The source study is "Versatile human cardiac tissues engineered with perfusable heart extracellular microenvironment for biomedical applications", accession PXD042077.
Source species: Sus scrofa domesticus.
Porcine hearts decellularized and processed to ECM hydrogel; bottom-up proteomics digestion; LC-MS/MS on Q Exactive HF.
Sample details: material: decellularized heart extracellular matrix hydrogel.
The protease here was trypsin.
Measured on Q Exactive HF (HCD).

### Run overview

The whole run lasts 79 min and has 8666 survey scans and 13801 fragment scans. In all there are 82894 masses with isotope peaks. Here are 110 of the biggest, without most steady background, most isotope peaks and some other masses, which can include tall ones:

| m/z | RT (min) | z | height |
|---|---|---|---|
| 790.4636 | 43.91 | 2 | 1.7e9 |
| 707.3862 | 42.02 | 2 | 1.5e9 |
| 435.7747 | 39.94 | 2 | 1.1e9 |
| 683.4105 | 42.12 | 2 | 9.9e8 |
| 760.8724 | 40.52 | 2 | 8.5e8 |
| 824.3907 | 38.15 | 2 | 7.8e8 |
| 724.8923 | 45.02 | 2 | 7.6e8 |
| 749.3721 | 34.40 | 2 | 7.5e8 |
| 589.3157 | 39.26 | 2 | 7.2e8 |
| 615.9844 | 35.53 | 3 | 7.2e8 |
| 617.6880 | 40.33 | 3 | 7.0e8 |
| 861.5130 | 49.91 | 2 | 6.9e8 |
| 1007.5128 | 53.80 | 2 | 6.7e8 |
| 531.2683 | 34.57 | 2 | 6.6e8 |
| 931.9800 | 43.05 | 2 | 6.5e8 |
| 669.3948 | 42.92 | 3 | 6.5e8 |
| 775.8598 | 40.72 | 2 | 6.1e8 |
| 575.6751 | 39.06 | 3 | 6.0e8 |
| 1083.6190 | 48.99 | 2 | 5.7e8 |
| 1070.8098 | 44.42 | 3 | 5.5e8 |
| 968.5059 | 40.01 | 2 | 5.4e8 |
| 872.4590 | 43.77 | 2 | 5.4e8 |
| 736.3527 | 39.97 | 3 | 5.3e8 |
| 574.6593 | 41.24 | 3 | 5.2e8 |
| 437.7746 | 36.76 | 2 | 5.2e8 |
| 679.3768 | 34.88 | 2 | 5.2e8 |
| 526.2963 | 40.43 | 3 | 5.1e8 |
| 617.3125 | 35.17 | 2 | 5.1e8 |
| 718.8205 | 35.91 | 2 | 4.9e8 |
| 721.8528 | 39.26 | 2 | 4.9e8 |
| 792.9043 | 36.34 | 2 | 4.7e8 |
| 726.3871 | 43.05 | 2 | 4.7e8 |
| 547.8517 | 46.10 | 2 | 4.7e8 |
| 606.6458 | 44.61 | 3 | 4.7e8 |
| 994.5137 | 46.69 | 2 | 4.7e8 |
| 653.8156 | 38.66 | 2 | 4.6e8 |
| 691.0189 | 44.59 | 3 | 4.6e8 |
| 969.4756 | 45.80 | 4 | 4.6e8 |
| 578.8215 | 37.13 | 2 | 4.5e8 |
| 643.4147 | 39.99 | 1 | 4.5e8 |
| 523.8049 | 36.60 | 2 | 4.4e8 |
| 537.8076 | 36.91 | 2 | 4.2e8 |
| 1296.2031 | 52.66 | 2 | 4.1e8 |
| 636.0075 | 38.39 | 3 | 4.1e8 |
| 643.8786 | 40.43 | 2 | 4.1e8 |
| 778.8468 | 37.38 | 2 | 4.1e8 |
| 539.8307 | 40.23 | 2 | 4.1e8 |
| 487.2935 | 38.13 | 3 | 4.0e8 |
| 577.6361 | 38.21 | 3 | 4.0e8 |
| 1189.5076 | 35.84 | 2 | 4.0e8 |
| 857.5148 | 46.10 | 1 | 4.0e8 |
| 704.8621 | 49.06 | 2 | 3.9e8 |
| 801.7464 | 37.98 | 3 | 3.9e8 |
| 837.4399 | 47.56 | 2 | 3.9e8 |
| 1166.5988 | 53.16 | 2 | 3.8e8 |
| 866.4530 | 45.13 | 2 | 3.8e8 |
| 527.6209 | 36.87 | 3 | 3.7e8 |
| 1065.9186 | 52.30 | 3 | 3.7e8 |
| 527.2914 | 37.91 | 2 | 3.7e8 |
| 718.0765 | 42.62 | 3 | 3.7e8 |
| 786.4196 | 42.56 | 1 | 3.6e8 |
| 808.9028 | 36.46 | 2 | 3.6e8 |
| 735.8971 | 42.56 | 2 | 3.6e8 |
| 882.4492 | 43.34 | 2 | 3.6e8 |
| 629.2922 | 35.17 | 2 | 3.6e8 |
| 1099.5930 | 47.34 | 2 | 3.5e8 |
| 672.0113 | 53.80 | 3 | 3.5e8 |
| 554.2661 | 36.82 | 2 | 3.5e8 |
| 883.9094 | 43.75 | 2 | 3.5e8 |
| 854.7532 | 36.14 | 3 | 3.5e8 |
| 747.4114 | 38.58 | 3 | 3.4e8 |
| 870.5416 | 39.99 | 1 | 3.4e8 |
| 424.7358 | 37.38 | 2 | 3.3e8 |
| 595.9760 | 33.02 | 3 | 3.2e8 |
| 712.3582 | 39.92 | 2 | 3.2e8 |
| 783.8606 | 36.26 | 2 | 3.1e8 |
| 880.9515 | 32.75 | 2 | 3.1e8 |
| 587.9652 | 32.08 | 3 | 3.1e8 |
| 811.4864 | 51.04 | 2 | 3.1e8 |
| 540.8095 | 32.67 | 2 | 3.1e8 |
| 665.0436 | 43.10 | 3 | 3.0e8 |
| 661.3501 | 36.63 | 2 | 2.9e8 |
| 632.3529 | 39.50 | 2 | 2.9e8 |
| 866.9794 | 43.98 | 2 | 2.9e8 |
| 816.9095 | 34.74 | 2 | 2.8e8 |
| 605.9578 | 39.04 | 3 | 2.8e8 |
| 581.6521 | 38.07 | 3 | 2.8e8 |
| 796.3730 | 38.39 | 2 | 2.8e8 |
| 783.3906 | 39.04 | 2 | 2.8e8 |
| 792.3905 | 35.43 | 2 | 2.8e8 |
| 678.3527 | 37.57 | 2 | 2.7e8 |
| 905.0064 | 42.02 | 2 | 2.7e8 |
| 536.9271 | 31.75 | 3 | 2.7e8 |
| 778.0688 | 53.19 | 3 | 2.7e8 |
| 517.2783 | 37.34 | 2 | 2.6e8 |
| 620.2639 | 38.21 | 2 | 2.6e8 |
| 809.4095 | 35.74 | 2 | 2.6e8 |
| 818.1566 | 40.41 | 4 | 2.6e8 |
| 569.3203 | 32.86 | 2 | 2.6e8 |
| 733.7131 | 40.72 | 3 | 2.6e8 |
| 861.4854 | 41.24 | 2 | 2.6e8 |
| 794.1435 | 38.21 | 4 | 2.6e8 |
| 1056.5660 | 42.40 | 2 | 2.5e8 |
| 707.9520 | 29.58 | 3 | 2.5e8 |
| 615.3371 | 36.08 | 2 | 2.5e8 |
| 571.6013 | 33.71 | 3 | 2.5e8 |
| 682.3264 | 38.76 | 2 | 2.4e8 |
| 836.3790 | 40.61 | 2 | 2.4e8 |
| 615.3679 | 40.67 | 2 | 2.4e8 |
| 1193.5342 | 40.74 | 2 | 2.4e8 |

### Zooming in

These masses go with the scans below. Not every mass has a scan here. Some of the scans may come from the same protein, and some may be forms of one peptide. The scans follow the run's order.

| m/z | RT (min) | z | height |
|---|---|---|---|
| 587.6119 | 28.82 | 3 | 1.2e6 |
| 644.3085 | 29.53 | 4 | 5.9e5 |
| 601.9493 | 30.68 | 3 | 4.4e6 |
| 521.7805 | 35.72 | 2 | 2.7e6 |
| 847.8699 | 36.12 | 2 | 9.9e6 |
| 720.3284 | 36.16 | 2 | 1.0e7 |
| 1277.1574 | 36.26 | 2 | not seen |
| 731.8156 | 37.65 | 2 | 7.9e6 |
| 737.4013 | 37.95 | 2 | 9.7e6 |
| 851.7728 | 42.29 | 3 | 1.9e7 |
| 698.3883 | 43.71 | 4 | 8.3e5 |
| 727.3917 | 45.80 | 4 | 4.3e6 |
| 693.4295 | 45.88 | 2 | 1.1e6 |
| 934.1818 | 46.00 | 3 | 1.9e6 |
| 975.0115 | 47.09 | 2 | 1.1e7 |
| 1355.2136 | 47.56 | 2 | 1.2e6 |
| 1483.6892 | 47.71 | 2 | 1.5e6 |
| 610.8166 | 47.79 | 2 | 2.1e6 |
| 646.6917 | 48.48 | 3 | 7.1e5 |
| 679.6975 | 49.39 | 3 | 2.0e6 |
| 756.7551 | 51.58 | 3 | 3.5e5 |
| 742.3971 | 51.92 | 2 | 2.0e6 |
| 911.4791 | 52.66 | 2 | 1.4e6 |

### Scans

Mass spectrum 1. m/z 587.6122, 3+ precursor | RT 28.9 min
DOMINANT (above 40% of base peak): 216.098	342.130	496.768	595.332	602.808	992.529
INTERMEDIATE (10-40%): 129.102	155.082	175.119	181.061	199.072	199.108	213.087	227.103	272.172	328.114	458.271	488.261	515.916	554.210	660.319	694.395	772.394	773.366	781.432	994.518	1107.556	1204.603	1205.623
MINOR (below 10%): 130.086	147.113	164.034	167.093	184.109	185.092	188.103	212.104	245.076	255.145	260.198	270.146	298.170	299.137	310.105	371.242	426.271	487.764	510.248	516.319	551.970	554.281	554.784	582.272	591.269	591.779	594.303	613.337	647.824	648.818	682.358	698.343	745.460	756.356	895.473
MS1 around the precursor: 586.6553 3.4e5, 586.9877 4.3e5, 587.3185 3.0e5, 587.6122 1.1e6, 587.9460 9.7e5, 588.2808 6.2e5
Suggested sequence: SQPEDPDPNSVHSVPR (high)
From: Fibulin-2 (FBLN2, A0A8D1H447)
Fragment annotation:
175.12 y1
272.17 y2
371.24 y3
458.27 y4
595.33 y5
298.17 y5^2
694.40 y6
781.43 y7
895.47 y8
992.53 y9
496.77 y9^2
1107.56 y10
554.28 y10^2
1204.60 y11
602.81 y11^2
660.32 y12^2
773.37 y14^2
515.92 y14^3
216.10 b2
255.15 y2-NH3
487.76 y9-H2O^2
199.07 b2-NH3
188.10 a2
184.11 int(PN-CO)
185.09 int(DP-CO)
199.11 int(PE-CO)
212.10 int(PN)
213.09 int(DP)
227.10 int(PE)
245.08 int(ED)
299.14 int(PNS)
328.11 int(DPD)
342.13 int(PED)
554.21 int(PEDPD)
554.78 y10^2 13C

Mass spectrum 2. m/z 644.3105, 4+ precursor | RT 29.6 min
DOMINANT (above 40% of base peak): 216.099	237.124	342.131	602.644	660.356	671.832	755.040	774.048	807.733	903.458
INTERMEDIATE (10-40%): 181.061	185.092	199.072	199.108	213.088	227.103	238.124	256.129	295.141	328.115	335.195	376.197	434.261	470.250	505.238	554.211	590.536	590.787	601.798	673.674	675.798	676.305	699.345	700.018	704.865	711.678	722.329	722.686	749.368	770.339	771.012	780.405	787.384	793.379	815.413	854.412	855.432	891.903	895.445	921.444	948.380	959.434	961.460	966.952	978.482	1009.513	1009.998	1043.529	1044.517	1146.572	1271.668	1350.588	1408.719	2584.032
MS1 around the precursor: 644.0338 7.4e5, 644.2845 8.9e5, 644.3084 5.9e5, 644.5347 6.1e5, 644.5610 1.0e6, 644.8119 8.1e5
Against scan 1, the neutral mass is about 813.40 Da heavier. Shared peaks include that scan's b2. Shifted by that mass, divided by the ion's charge: scan 1's y4 to 1271.67 (y12 here), y5 to 1408.72 (y13 here), y5^2 to 704.87 (y13^2 here), y9^2 to 903.46 (y17^2 here), y11^2 to 1009.51 (y19^2 here).
Suggested sequence: SQPEDPDPNSVHSVPRGDPEVSTK (fairly high)
From: Fibulin-2 (FBLN2, A0A8D1H447)
Fragment annotation:
335.20 y3
434.26 y4
660.36 y6
1271.67 y12
1408.72 y13
704.87 y13^2
470.25 y13^3
903.46 y17^2
602.64 y17^3
1009.51 y19^2
711.68 y20^3
590.54 y22^4
216.10 b2
199.07 b2-NH3
295.14 b3-H2O
891.90 b17-NH3^2
328.12 int(DPD)
342.13 int(PED)
554.21 int(PEDPD)
590.79 y22^4 13C
Another precursor seems to contribute: TYC[Carbamidomethyl]SEPEKVEPDNEDFKESNR (4+, m/z 644.03): y3 376.20, y4 505.24, y6 780.41, y11 1350.59

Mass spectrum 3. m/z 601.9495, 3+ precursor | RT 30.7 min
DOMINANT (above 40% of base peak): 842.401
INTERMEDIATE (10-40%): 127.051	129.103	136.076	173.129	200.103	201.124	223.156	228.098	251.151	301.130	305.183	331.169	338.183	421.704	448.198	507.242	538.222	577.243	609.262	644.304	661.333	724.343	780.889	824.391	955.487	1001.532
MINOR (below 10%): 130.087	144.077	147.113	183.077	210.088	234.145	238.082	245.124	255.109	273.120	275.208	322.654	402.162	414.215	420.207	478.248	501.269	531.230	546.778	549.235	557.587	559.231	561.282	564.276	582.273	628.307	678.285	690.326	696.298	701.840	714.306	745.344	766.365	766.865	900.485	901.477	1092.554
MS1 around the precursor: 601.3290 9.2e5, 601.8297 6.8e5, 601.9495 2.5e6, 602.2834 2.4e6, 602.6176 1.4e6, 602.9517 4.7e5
Suggested sequence: [Carbamidomethyl]-NTEFYHIPTHSDASK (medium)
From: PDZ and LIM domain 5 (PDLIM5, A0A8D1KNL1), if the peptide is right
Fragment annotation:
147.11 y1
234.15 y2
305.18 y3
420.21 y4
507.24 y5
644.30 y6
322.65 y6^2
745.34 y7
842.40 y8
421.70 y8^2
955.49 y9
478.25 y9^2
1092.55 y10
546.78 y10^2
628.31 y11^2
701.84 y12^2
766.37 y13^2
273.12 b2
402.16 b3
549.24 b4
129.10 y1-H2O
130.09 y1-NH3
824.39 y8-H2O
255.11 b2-H2O
144.08 a1
245.12 a2
223.16 int(HI-CO)
251.15 int(HI)
301.13 int(YH)
414.22 int(YHI)
448.20 int(FYH)
538.22 int(PTHSD)
561.28 int(FYHI)
577.24 int(EFYH)
609.26 int(PTHSDA)
136.08 Imm-Y
766.87 y13^2 13C

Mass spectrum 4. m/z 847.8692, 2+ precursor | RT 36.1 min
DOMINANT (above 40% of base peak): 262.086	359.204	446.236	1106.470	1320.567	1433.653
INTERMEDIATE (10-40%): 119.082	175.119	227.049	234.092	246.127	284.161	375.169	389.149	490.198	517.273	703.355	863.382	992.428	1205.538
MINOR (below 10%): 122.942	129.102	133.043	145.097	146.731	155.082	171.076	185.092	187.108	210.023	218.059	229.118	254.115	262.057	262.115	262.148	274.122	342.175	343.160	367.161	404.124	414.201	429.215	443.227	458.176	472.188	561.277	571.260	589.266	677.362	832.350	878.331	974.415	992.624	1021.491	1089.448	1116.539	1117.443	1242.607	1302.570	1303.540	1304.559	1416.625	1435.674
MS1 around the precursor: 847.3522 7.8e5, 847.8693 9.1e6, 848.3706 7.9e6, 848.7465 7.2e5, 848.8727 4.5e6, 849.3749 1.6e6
Suggested sequence: TC[Carbamidomethyl]IDVNEC[Carbamidomethyl]WASPSR (high)
From: Fibulin-2 (FBLN2, A0A8D1H447)
Fragment annotation:
175.12 y1
262.15 y2
359.20 y3
446.24 y4
517.27 y5
703.36 y6
863.38 y7
992.43 y8
1106.47 y9
1205.54 y10
1320.57 y11
1433.65 y12
262.09 b2
375.17 b3
490.20 b4
589.27 b5
832.35 b7
342.18 y3-NH3
429.22 y4-NH3
974.42 y8-H2O
1089.45 y9-NH3
1303.54 y11-NH3
1416.63 y12-NH3
472.19 b4-H2O
571.26 b5-H2O
234.09 a2
185.09 int(SP)
229.12 int(ID)
246.13 int(C[Carbamidomethyl]I-CO)
274.12 int(C[Carbamidomethyl]I)
343.16 int(VNE)
389.15 int(C[Carbamidomethyl]ID)
404.12 int(NEC[Carbamidomethyl])
133.04 Imm-C(cam)

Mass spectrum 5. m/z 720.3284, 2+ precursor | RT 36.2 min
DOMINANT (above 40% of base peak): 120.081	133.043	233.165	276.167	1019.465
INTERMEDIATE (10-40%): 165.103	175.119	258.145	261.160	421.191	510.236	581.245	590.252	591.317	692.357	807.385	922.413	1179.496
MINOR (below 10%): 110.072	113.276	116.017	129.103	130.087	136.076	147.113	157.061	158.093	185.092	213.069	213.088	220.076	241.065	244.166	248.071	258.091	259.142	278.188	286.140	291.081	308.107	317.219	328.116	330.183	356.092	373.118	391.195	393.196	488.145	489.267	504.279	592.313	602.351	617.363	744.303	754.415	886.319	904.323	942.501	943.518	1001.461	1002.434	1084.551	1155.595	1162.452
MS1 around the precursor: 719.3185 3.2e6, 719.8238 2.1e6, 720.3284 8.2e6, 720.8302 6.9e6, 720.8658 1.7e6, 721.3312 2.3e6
Suggested sequence: LFC[Carbamidomethyl]PDDTSLDTR (high)
From: Papilin (A0A8D0TYZ0)
Fragment annotation:
175.12 y1
276.17 y2
391.20 y3
504.28 y4
692.36 y6
807.39 y7
922.41 y8
1019.47 y9
510.24 y9^2
1179.50 y10
590.25 y10^2
261.16 b2
421.19 b3
158.09 y1-NH3
259.14 y2-NH3
1001.46 y9-H2O
1002.43 y9-NH3
581.25 y10-H2O^2
233.17 a2
393.20 a3
185.09 int(PD-CO)
213.09 int(PD)
258.09 int(C[Carbamidomethyl]P)
308.11 int(FC[Carbamidomethyl])
328.12 int(PDD)
373.12 int(C[Carbamidomethyl]PD)
488.15 int(C[Carbamidomethyl]PDD)
120.08 Imm-F
133.04 Imm-C(cam)
Another precursor seems to contribute: C[Carbamidomethyl]SC[Carbamidomethyl]SPGWIGDGIK (2+, m/z 718.82): y1 147.11, b2 248.07, y3 317.22, y5 489.27, y6 602.35, y9 942.50

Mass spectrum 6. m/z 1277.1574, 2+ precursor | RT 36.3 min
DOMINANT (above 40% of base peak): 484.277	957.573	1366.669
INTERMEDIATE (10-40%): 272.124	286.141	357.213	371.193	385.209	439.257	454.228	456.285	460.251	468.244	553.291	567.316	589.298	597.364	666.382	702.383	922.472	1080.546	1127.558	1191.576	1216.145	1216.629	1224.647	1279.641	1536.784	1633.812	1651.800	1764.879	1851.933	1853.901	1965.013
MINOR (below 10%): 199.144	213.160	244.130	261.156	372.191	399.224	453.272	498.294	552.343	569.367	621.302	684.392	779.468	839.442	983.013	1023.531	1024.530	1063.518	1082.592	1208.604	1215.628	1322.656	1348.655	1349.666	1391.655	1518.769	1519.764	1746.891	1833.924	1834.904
Suggested sequence: IGDVVLSIDGISAQGM[Carbamidomethyl]THLEAQNK (very low)
From: PDZ and LIM domain 5 (PDLIM5, A0A8D1KNL1), if the peptide is right
Fragment annotation:
261.16 y2
460.25 y4
589.30 y5
702.38 y6
839.44 y7
286.14 b3
385.21 b4
484.28 b5
597.36 b6
684.39 b7
1851.93 b18
1965.01 b19
983.01 b19^2
244.13 y2-NH3
372.19 y3-NH3
922.47 y8-H2O
1366.67 y12-H2O
666.38 b7-H2O
779.47 b8-H2O
1833.92 b18-H2O
1834.90 b18-NH3
357.21 a4
456.29 a5
569.37 a6
272.12 int(GDV)
371.19 int(GDVV)
399.22 int(IDGI)

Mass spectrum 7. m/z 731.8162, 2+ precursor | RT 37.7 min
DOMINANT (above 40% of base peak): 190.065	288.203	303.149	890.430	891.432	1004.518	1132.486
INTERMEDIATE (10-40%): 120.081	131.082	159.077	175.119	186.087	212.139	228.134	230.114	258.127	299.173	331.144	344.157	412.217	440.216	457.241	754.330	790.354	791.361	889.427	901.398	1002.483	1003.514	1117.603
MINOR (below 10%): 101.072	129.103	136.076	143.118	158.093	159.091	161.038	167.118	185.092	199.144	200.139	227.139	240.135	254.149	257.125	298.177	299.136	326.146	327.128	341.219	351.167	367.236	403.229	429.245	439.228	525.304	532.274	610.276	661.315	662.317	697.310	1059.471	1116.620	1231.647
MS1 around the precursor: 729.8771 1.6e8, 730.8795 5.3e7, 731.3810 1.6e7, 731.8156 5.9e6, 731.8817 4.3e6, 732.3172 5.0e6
Suggested sequence: unknown

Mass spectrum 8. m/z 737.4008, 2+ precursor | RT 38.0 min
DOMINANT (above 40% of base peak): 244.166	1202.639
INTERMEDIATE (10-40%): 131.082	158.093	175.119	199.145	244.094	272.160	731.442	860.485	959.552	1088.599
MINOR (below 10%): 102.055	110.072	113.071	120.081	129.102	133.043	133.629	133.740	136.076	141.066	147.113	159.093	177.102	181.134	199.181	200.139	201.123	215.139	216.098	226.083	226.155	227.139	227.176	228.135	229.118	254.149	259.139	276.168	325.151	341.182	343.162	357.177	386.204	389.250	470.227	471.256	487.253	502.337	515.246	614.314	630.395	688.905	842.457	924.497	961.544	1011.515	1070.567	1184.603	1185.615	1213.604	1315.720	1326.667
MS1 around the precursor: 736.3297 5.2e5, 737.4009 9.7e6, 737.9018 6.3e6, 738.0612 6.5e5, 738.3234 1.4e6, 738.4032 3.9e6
Suggested sequence: [Carbamidomethyl]-TINEVETQILTR (medium)
From: F-actin cross-linking protein (ACTN2, F1RHL9), if the peptide is right
Fragment annotation:
175.12 y1
276.17 y2
389.25 y3
502.34 y4
630.40 y5
731.44 y6
860.49 y7
959.55 y8
1088.60 y9
1202.64 y10
1315.72 y11
272.16 b2
386.20 b3
515.25 b4
614.31 b5
158.09 y1-NH3
259.14 y2-NH3
1185.62 y10-NH3
254.15 b2-H2O
131.08 a1
244.17 a2
487.25 a4
199.18 int(IL-CO)
200.14 int(IN-CO)
201.12 int(EV-CO)
215.14 int(LT)
216.10 int(NE-CO)
226.08 int(NE-H2O)
227.18 int(IL)
228.14 int(IN)
229.12 int(EV)
244.09 int(NE)
325.15 int(NEV-H2O)
343.16 int(NEV)
357.18 int(INE)
102.06 Imm-E

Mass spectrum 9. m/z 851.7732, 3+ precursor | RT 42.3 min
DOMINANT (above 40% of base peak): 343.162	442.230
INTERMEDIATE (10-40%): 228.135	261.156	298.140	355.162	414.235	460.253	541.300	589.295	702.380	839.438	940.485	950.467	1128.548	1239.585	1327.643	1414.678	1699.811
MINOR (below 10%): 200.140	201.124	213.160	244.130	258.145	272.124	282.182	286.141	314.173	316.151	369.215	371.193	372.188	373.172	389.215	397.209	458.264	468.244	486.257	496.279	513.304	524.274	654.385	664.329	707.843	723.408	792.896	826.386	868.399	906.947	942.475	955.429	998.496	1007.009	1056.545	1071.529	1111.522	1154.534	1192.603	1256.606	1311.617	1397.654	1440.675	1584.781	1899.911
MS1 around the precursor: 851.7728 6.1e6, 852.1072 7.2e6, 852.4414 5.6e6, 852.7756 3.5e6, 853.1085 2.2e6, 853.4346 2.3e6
Suggested sequence: [Carbamidomethyl]-IGDVVLSIDGISAQGMTHLEAQNK (medium)
From: PDZ and LIM domain 5 (PDLIM5, A0A8D1KNL1), if the peptide is right
Fragment annotation:
261.16 y2
389.22 y3
460.25 y4
589.30 y5
702.38 y6
839.44 y7
940.49 y8
1071.53 y9
1128.55 y10
1256.61 y11
1327.64 y12
664.33 y12^2
1414.68 y13
707.84 y13^2
1584.78 y15
792.90 y15^2
1699.81 y16
906.95 y17^2
1899.91 y18
950.47 y18^2
1007.01 y19^2
1056.55 y20^2
228.14 b2
343.16 b3
442.23 b4
541.30 b5
654.39 b6
244.13 y2-NH3
372.19 y3-NH3
1111.52 y10-NH3
1239.59 y11-NH3
1397.65 y13-NH3
998.50 y19-NH3^2
723.41 b7-H2O
200.14 a2
414.24 a4
513.30 a5
201.12 int(LS)
213.16 int(VL)
258.15 int(GIS)
272.12 int(GDV)
286.14 int(IDG)
298.14 int(SID-H2O)
314.17 int(DVV)
316.15 int(SID)
371.19 int(GDVV)
373.17 int(SIDG)

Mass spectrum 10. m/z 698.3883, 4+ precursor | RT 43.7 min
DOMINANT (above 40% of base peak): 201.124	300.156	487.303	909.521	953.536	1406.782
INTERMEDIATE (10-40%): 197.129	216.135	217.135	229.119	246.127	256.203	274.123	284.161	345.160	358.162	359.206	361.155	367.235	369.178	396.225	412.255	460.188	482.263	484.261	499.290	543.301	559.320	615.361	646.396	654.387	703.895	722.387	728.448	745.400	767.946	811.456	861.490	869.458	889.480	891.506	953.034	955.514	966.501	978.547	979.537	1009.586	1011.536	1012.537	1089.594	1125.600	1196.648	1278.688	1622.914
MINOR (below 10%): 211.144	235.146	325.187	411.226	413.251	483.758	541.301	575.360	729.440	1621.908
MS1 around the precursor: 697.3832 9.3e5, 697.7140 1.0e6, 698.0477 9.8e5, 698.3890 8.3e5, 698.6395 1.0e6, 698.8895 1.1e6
Suggested sequence: SLLDALC[Carbamidomethyl]ISPVSKPLAFSYLQPSRK (high)
From: PDZ and LIM domain 5 (PDLIM5, A0A8D1KNL1)
Fragment annotation:
487.30 y4
615.36 y5
728.45 y6
891.51 y7
978.55 y8
1125.60 y9
1196.65 y10
1406.78 y12
703.90 y12^2
767.95 y13^2
1621.91 y14
811.46 y14^2
541.30 y14^3
909.52 y16^2
953.03 y17^2
1009.59 y18^2
1089.59 y19^2
201.12 b2
235.15 y4-H2O^2
411.23 b4-H2O
482.26 b5-H2O
197.13 int(PV)
211.14 int(PL)
216.14 int(SK)
246.13 int(LC[Carbamidomethyl]-CO)
274.12 int(LC[Carbamidomethyl])
284.16 int(SPV)
300.16 int(LDA)
345.16 int(ALC[Carbamidomethyl])
361.16 int(C[Carbamidomethyl]IS)
412.26 int(PVSK)
460.19 int(DALC[Carbamidomethyl])
953.54 y17^2 13C
1622.91 y14 13C
Another precursor seems to contribute: DIEIKPSVELPFNTFNVK (3+, m/z 697.38): b2 229.12, b3 358.16, y6 722.39, y7 869.46, y8 966.50, b9 1011.54

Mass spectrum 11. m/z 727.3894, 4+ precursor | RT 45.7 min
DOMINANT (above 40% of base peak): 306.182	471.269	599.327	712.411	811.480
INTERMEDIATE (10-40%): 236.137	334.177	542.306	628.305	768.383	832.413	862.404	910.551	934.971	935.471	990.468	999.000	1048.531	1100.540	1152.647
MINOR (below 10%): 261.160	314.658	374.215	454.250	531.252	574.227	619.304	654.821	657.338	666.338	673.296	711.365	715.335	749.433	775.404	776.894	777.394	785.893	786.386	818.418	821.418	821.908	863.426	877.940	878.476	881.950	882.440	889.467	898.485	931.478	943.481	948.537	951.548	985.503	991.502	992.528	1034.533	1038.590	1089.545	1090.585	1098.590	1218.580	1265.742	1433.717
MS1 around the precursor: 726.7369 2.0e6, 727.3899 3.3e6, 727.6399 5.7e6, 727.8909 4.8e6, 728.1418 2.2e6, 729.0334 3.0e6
Suggested sequence: no confident match

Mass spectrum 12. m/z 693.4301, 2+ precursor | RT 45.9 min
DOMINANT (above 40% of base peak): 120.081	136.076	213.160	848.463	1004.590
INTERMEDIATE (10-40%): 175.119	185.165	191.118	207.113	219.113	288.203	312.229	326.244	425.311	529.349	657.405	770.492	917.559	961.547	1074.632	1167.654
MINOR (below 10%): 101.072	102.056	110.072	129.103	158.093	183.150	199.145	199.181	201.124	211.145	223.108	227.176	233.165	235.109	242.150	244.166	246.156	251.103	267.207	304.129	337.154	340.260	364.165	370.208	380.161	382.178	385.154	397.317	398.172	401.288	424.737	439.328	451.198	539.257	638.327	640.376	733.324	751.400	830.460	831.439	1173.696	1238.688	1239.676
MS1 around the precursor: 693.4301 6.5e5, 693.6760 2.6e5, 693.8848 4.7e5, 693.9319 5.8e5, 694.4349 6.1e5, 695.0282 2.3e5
Suggested sequence: LVVLLPLVGGYSR (high)
From: Subtilisin/kexin-like protease PC9 (A0A8D1KZX3)
Fragment annotation:
175.12 y1
539.26 y5
638.33 y6
848.46 y8
424.74 y8^2
961.55 y9
1074.63 y10
1173.70 y11
213.16 b2
312.23 b3
425.31 b4
158.09 y1-NH3
830.46 y8-H2O
831.44 y8-NH3
185.17 a2
397.32 a4
183.15 int(LP-CO)
199.15 int(VV)
199.18 int(LL-CO)
211.15 int(LP)
223.11 int(YS-CO)
227.18 int(LL)
251.10 int(YS)
326.24 int(VLL)
136.08 Imm-Y

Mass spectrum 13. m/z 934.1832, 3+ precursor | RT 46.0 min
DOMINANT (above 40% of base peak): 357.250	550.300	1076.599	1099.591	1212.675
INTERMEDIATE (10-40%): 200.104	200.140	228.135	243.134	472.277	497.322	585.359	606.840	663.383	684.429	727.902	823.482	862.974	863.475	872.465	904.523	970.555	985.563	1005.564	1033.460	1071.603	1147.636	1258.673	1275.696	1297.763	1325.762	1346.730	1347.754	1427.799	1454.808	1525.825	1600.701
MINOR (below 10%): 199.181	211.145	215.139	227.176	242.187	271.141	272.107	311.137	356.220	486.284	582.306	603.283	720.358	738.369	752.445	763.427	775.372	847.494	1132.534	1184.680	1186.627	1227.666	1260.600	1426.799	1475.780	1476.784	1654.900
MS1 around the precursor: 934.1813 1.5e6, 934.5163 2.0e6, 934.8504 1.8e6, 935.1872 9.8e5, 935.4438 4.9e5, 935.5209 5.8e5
Suggested sequence: not identified

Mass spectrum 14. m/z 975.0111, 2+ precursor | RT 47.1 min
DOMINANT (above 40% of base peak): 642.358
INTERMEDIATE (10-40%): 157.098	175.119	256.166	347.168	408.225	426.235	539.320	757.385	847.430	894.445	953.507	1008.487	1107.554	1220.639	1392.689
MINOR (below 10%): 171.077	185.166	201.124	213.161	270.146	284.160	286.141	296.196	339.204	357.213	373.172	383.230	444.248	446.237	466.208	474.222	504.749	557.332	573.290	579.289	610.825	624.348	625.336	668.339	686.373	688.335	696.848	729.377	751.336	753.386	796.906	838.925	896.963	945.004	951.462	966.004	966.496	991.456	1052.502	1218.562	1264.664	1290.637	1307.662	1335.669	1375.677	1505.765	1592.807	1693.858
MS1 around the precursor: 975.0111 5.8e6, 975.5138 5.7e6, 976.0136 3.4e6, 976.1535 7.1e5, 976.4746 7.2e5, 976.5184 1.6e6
Suggested sequence: unassigned

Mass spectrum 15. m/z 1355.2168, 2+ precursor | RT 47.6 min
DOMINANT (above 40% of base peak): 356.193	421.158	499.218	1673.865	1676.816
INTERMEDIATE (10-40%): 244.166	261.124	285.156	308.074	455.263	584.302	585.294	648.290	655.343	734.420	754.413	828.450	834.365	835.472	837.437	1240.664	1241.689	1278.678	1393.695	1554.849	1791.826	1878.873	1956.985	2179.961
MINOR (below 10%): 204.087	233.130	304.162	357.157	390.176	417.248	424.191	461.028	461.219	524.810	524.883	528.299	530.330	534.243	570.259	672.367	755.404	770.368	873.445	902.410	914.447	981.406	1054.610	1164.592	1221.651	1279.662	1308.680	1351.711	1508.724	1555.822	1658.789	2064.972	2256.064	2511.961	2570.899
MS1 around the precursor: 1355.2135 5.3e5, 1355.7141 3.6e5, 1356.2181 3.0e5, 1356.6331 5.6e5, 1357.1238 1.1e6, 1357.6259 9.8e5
Suggested sequence: unassigned

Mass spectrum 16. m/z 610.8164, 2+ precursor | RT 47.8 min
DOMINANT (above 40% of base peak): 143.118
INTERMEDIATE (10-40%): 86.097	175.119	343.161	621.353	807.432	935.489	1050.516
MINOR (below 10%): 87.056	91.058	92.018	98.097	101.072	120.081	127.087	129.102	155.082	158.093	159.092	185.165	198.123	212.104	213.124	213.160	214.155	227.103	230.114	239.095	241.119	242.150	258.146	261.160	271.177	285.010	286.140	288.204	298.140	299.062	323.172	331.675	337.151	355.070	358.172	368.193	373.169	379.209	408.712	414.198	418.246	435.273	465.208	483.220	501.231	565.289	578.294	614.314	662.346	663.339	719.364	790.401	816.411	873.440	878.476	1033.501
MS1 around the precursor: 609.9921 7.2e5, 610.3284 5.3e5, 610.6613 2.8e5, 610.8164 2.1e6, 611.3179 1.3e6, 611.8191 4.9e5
Suggested sequence: unknown

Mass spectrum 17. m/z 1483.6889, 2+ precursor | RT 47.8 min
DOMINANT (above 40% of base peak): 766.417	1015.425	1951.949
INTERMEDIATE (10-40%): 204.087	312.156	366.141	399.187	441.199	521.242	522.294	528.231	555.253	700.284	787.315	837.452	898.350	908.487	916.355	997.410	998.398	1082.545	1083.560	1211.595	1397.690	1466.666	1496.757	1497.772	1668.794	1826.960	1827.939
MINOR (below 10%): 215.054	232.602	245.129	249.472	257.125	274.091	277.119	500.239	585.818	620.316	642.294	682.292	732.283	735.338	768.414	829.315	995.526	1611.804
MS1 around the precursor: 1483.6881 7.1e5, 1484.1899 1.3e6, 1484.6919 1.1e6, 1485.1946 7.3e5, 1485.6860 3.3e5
Suggested sequence: SPVDESGDEVPWGDVSVESSAAPFFEVK (high)
From: Palladin (A0A8D1TUU9)
Fragment annotation:
522.29 y4
766.42 y6
837.45 y7
908.49 y8
995.53 y9
1082.55 y10
1211.60 y11
1397.69 y13
1496.76 y14
1611.80 y15
1668.79 y16
1951.95 y18
399.19 b4
528.23 b5
787.32 b8
916.36 b9
1015.43 b10
898.35 b9-H2O
997.41 b10-H2O
500.24 a5
245.13 int(PF)
277.12 int(FE)
312.16 int(PVD)
441.20 int(PVDE)
521.24 int(PFFE)
555.25 int(PWGDV)
642.29 int(PWGDVS)
1497.77 y14 13C

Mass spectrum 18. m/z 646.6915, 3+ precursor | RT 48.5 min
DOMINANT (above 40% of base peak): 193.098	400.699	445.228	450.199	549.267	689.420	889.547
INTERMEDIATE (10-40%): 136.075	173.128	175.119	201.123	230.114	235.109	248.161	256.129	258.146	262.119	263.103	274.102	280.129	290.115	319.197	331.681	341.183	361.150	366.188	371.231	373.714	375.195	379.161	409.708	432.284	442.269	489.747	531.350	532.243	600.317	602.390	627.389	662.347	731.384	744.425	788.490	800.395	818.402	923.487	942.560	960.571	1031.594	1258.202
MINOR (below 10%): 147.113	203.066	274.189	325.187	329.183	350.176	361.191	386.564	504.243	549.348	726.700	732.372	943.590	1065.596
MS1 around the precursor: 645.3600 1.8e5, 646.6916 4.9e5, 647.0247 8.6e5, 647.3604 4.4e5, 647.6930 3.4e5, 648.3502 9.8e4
Suggested sequence: [Carbamidomethyl]-YSAAVLSSAAATVSAVLATK (medium)
From: PDZ and LIM domain 5 (PDLIM5, A0A8D1KNL1), if the peptide is right
Fragment annotation:
147.11 y1
248.16 y2
319.20 y3
432.28 y4
531.35 y5
602.39 y6
689.42 y7
788.49 y8
889.55 y9
960.57 y10
379.16 b3
450.20 b4
549.27 b5
662.35 b6
942.56 y10-H2O
290.12 b2-H2O
361.15 b3-H2O
818.40 b8-H2O
193.10 a1
280.13 a2
173.13 int(LS-CO)
201.12 int(LS)
230.11 int(SAA)
258.15 int(VSA)
329.18 int(SAAV)
371.23 int(AVLS)
136.08 Imm-Y

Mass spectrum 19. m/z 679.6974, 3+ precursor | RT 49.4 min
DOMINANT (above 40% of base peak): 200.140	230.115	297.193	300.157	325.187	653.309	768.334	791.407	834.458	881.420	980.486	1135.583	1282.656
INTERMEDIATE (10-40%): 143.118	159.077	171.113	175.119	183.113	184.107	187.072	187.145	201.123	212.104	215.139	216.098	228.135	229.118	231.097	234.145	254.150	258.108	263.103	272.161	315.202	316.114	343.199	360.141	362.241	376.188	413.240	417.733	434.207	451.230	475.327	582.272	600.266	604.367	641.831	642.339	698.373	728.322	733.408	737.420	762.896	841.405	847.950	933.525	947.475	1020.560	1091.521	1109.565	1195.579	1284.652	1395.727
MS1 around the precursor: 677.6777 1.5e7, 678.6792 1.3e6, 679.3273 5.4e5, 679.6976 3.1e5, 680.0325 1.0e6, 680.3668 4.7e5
Suggested sequence: AGTLIGEIFDSVTEELKSK (high)
From: Crystallin beta-gamma domain containing 3 (CRYBG3, A0A8D1A1Y1)
Fragment annotation:
234.15 y2
362.24 y3
475.33 y4
604.37 y5
733.41 y6
834.46 y7
417.73 y7^2
933.53 y8
1020.56 y9
1135.58 y10
1282.66 y11
641.83 y11^2
1395.73 y12
698.37 y12^2
762.90 y13^2
791.41 y14^2
847.95 y15^2
230.12 b3
343.20 b4
642.34 b7
212.10 b3-H2O
325.19 b4-H2O
737.42 b8-H2O
315.20 a4
254.15 int(GTL-H2O)
272.16 int(GTL)
300.16 int(IGE)
360.14 int(TEE)
376.19 int(IFD)
413.24 int(LIGE)

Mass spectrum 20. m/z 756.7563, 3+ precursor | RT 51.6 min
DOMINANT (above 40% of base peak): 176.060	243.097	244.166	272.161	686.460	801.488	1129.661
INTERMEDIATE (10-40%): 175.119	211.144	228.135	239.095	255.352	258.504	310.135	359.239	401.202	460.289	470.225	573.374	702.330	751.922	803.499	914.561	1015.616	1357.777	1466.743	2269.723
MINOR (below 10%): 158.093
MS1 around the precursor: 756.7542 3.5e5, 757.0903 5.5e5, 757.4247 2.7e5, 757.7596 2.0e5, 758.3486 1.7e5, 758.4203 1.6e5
Suggested sequence: [Carbamidomethyl]-TLESVDPLGGLNTIDILTAIR (medium)
From: Dynamin-1-like protein (A0A4X1VVA7), if the peptide is right
Fragment annotation:
175.12 y1
359.24 y3
460.29 y4
573.37 y5
686.46 y6
801.49 y7
914.56 y8
1015.62 y9
1129.66 y10
272.16 b2
401.20 b3
702.33 b6
158.09 y1-NH3
470.23 b4-H2O
244.17 a2
211.14 int(PL)
228.14 int(LN)

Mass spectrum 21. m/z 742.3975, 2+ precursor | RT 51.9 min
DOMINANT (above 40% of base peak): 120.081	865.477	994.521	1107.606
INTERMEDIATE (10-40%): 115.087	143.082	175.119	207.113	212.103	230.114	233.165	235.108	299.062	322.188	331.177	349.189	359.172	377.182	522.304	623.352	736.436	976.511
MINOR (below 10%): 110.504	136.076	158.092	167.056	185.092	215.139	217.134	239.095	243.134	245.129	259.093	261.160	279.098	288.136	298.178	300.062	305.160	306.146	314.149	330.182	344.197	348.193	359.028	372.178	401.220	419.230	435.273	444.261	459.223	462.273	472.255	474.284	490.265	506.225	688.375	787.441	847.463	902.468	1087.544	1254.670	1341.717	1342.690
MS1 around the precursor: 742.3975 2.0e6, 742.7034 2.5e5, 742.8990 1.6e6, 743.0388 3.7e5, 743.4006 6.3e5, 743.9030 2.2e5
Suggested sequence: AASFIEELTSIFR (high)
From: Palladin (A0A8D1TUU9)
Fragment annotation:
175.12 y1
322.19 y2
435.27 y3
522.30 y4
623.35 y5
736.44 y6
865.48 y7
994.52 y8
1107.61 y9
1254.67 y10
1341.72 y11
143.08 b2
230.11 b3
377.18 b4
490.27 b5
158.09 y1-NH3
305.16 y2-NH3
847.46 y7-H2O
976.51 y8-H2O
212.10 b3-H2O
359.17 b4-H2O
472.26 b5-H2O
115.09 a2
349.19 a4
462.27 a5
207.11 int(SF-CO)
215.14 int(LT)
233.17 int(FI-CO)
235.11 int(SF)
243.13 int(IE)
259.09 int(EE)
261.16 int(FI)
288.14 int(ASF-H2O)
306.15 int(ASF)
330.18 int(SFI-H2O)
348.19 int(SFI)
372.18 int(IEE)
419.23 int(ASFI)
120.08 Imm-F

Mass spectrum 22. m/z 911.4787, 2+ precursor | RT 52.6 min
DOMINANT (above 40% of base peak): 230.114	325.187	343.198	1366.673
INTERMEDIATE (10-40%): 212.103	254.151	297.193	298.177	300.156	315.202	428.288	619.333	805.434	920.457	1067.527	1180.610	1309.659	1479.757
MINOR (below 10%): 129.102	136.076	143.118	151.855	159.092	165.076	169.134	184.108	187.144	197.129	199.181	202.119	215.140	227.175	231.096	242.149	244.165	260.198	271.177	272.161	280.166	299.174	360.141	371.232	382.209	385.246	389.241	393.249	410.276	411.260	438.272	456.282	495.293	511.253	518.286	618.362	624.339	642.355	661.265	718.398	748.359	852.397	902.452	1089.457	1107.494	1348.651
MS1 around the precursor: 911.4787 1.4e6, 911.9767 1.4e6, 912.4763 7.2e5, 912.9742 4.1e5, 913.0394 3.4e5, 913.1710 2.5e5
Compared with scan 19, this peptide measures about 215.13 Da lighter. Recurring here: that scan's b3 and b4. Shifted by that mass: scan 19's y4 to 260.20 (y2 here), y5 to 389.24 (y3 here), y6 to 518.29 (y4 here), y7 to 619.33 (y5 here), y8 to 718.40 (y6 here).
Suggested sequence: AGTLIGEIFDSVTEELK (high)
From: Crystallin beta-gamma domain containing 3 (CRYBG3, A0A8D1A1Y1)
Fragment annotation:
260.20 y2
389.24 y3
518.29 y4
619.33 y5
718.40 y6
805.43 y7
920.46 y8
1067.53 y9
1180.61 y10
1309.66 y11
1366.67 y12
1479.76 y13
230.11 b3
343.20 b4
456.28 b5
642.36 b7
129.10 y1-H2O
371.23 y3-H2O
902.45 y8-H2O
1348.65 y12-H2O
212.10 b3-H2O
325.19 b4-H2O
438.27 b5-H2O
495.29 b6-H2O
624.34 b7-H2O
202.12 a3
315.20 a4
428.29 a5
187.14 int(TL-CO)
197.13 int(TL-H2O)
199.18 int(LI-CO)
215.14 int(TL)
227.18 int(LI)
231.10 int(TE)
254.15 int(GTL-H2O)
272.16 int(GTL)
300.16 int(IGE)
360.14 int(TEE)
385.25 int(GTLI)

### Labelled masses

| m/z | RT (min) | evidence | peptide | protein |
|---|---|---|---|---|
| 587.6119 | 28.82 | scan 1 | SQPEDPDPNSVHSVPR | FBLN2 |
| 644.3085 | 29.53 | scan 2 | SQPEDPDPNSVHSVPRGDPEVSTK | FBLN2 |
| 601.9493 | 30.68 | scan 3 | [Carbamidomethyl]-NTEFYHIPTHSDASK (uncertain) | PDLIM5, if the peptide is right |
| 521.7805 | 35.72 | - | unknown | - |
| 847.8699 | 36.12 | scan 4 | TC[Carbamidomethyl]IDVNEC[Carbamidomethyl]WASPSR | FBLN2 |
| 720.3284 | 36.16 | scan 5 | LFC[Carbamidomethyl]PDDTSLDTR | Papilin (A0A8D0TYZ0) |
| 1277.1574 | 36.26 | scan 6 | IGDVVLSIDGISAQGM[Carbamidomethyl]THLEAQNK (only a guess) | PDLIM5, if the peptide is right |
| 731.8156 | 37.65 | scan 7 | unknown | - |
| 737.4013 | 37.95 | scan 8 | [Carbamidomethyl]-TINEVETQILTR (uncertain) | ACTN2, if the peptide is right |
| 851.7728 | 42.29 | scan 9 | [Carbamidomethyl]-IGDVVLSIDGISAQGMTHLEAQNK (uncertain) | PDLIM5, if the peptide is right |
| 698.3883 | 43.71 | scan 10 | SLLDALC[Carbamidomethyl]ISPVSKPLAFSYLQPSRK | PDLIM5 |
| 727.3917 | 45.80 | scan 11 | unknown | - |
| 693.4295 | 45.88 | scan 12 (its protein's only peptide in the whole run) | LVVLLPLVGGYSR | Subtilisin/kexin-like protease PC9 (A0A8D1KZX3) (rests on one peptide) |
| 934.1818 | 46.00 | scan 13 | unknown | - |
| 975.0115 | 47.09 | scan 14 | unknown | - |
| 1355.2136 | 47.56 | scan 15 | unknown | - |
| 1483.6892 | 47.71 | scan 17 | SPVDESGDEVPWGDVSVESSAAPFFEVK | Palladin (A0A8D1TUU9) |
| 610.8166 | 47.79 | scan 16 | unknown | - |
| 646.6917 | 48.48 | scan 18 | [Carbamidomethyl]-YSAAVLSSAAATVSAVLATK (uncertain) | PDLIM5, if the peptide is right |
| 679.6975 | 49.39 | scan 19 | AGTLIGEIFDSVTEELKSK | CRYBG3 |
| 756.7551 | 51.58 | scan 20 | [Carbamidomethyl]-TLESVDPLGGLNTIDILTAIR (uncertain) | Dynamin-1-like protein (A0A4X1VVA7), if the peptide is right |
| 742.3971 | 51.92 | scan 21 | AASFIEELTSIFR | Palladin (A0A8D1TUU9) |
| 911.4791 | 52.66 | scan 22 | AGTLIGEIFDSVTEELK | CRYBG3 |

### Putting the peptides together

- Scans 1, 2 and 4: 3 peptides of Fibulin-2 (FBLN2, A0A8D1H447). These scans cover residues 406-429 and 935-948 of its 1221 residues.
- Scans 17 and 21: 2 peptides of Palladin (A0A8D1TUU9). These scans cover residues 172-184 and 949-976 of its 1353 residues.
- Scans 19 and 22: 2 peptides of Crystallin beta-gamma domain containing 3 (CRYBG3, A0A8D1A1Y1). These scans cover residues 1198-1216 of its 2951 residues.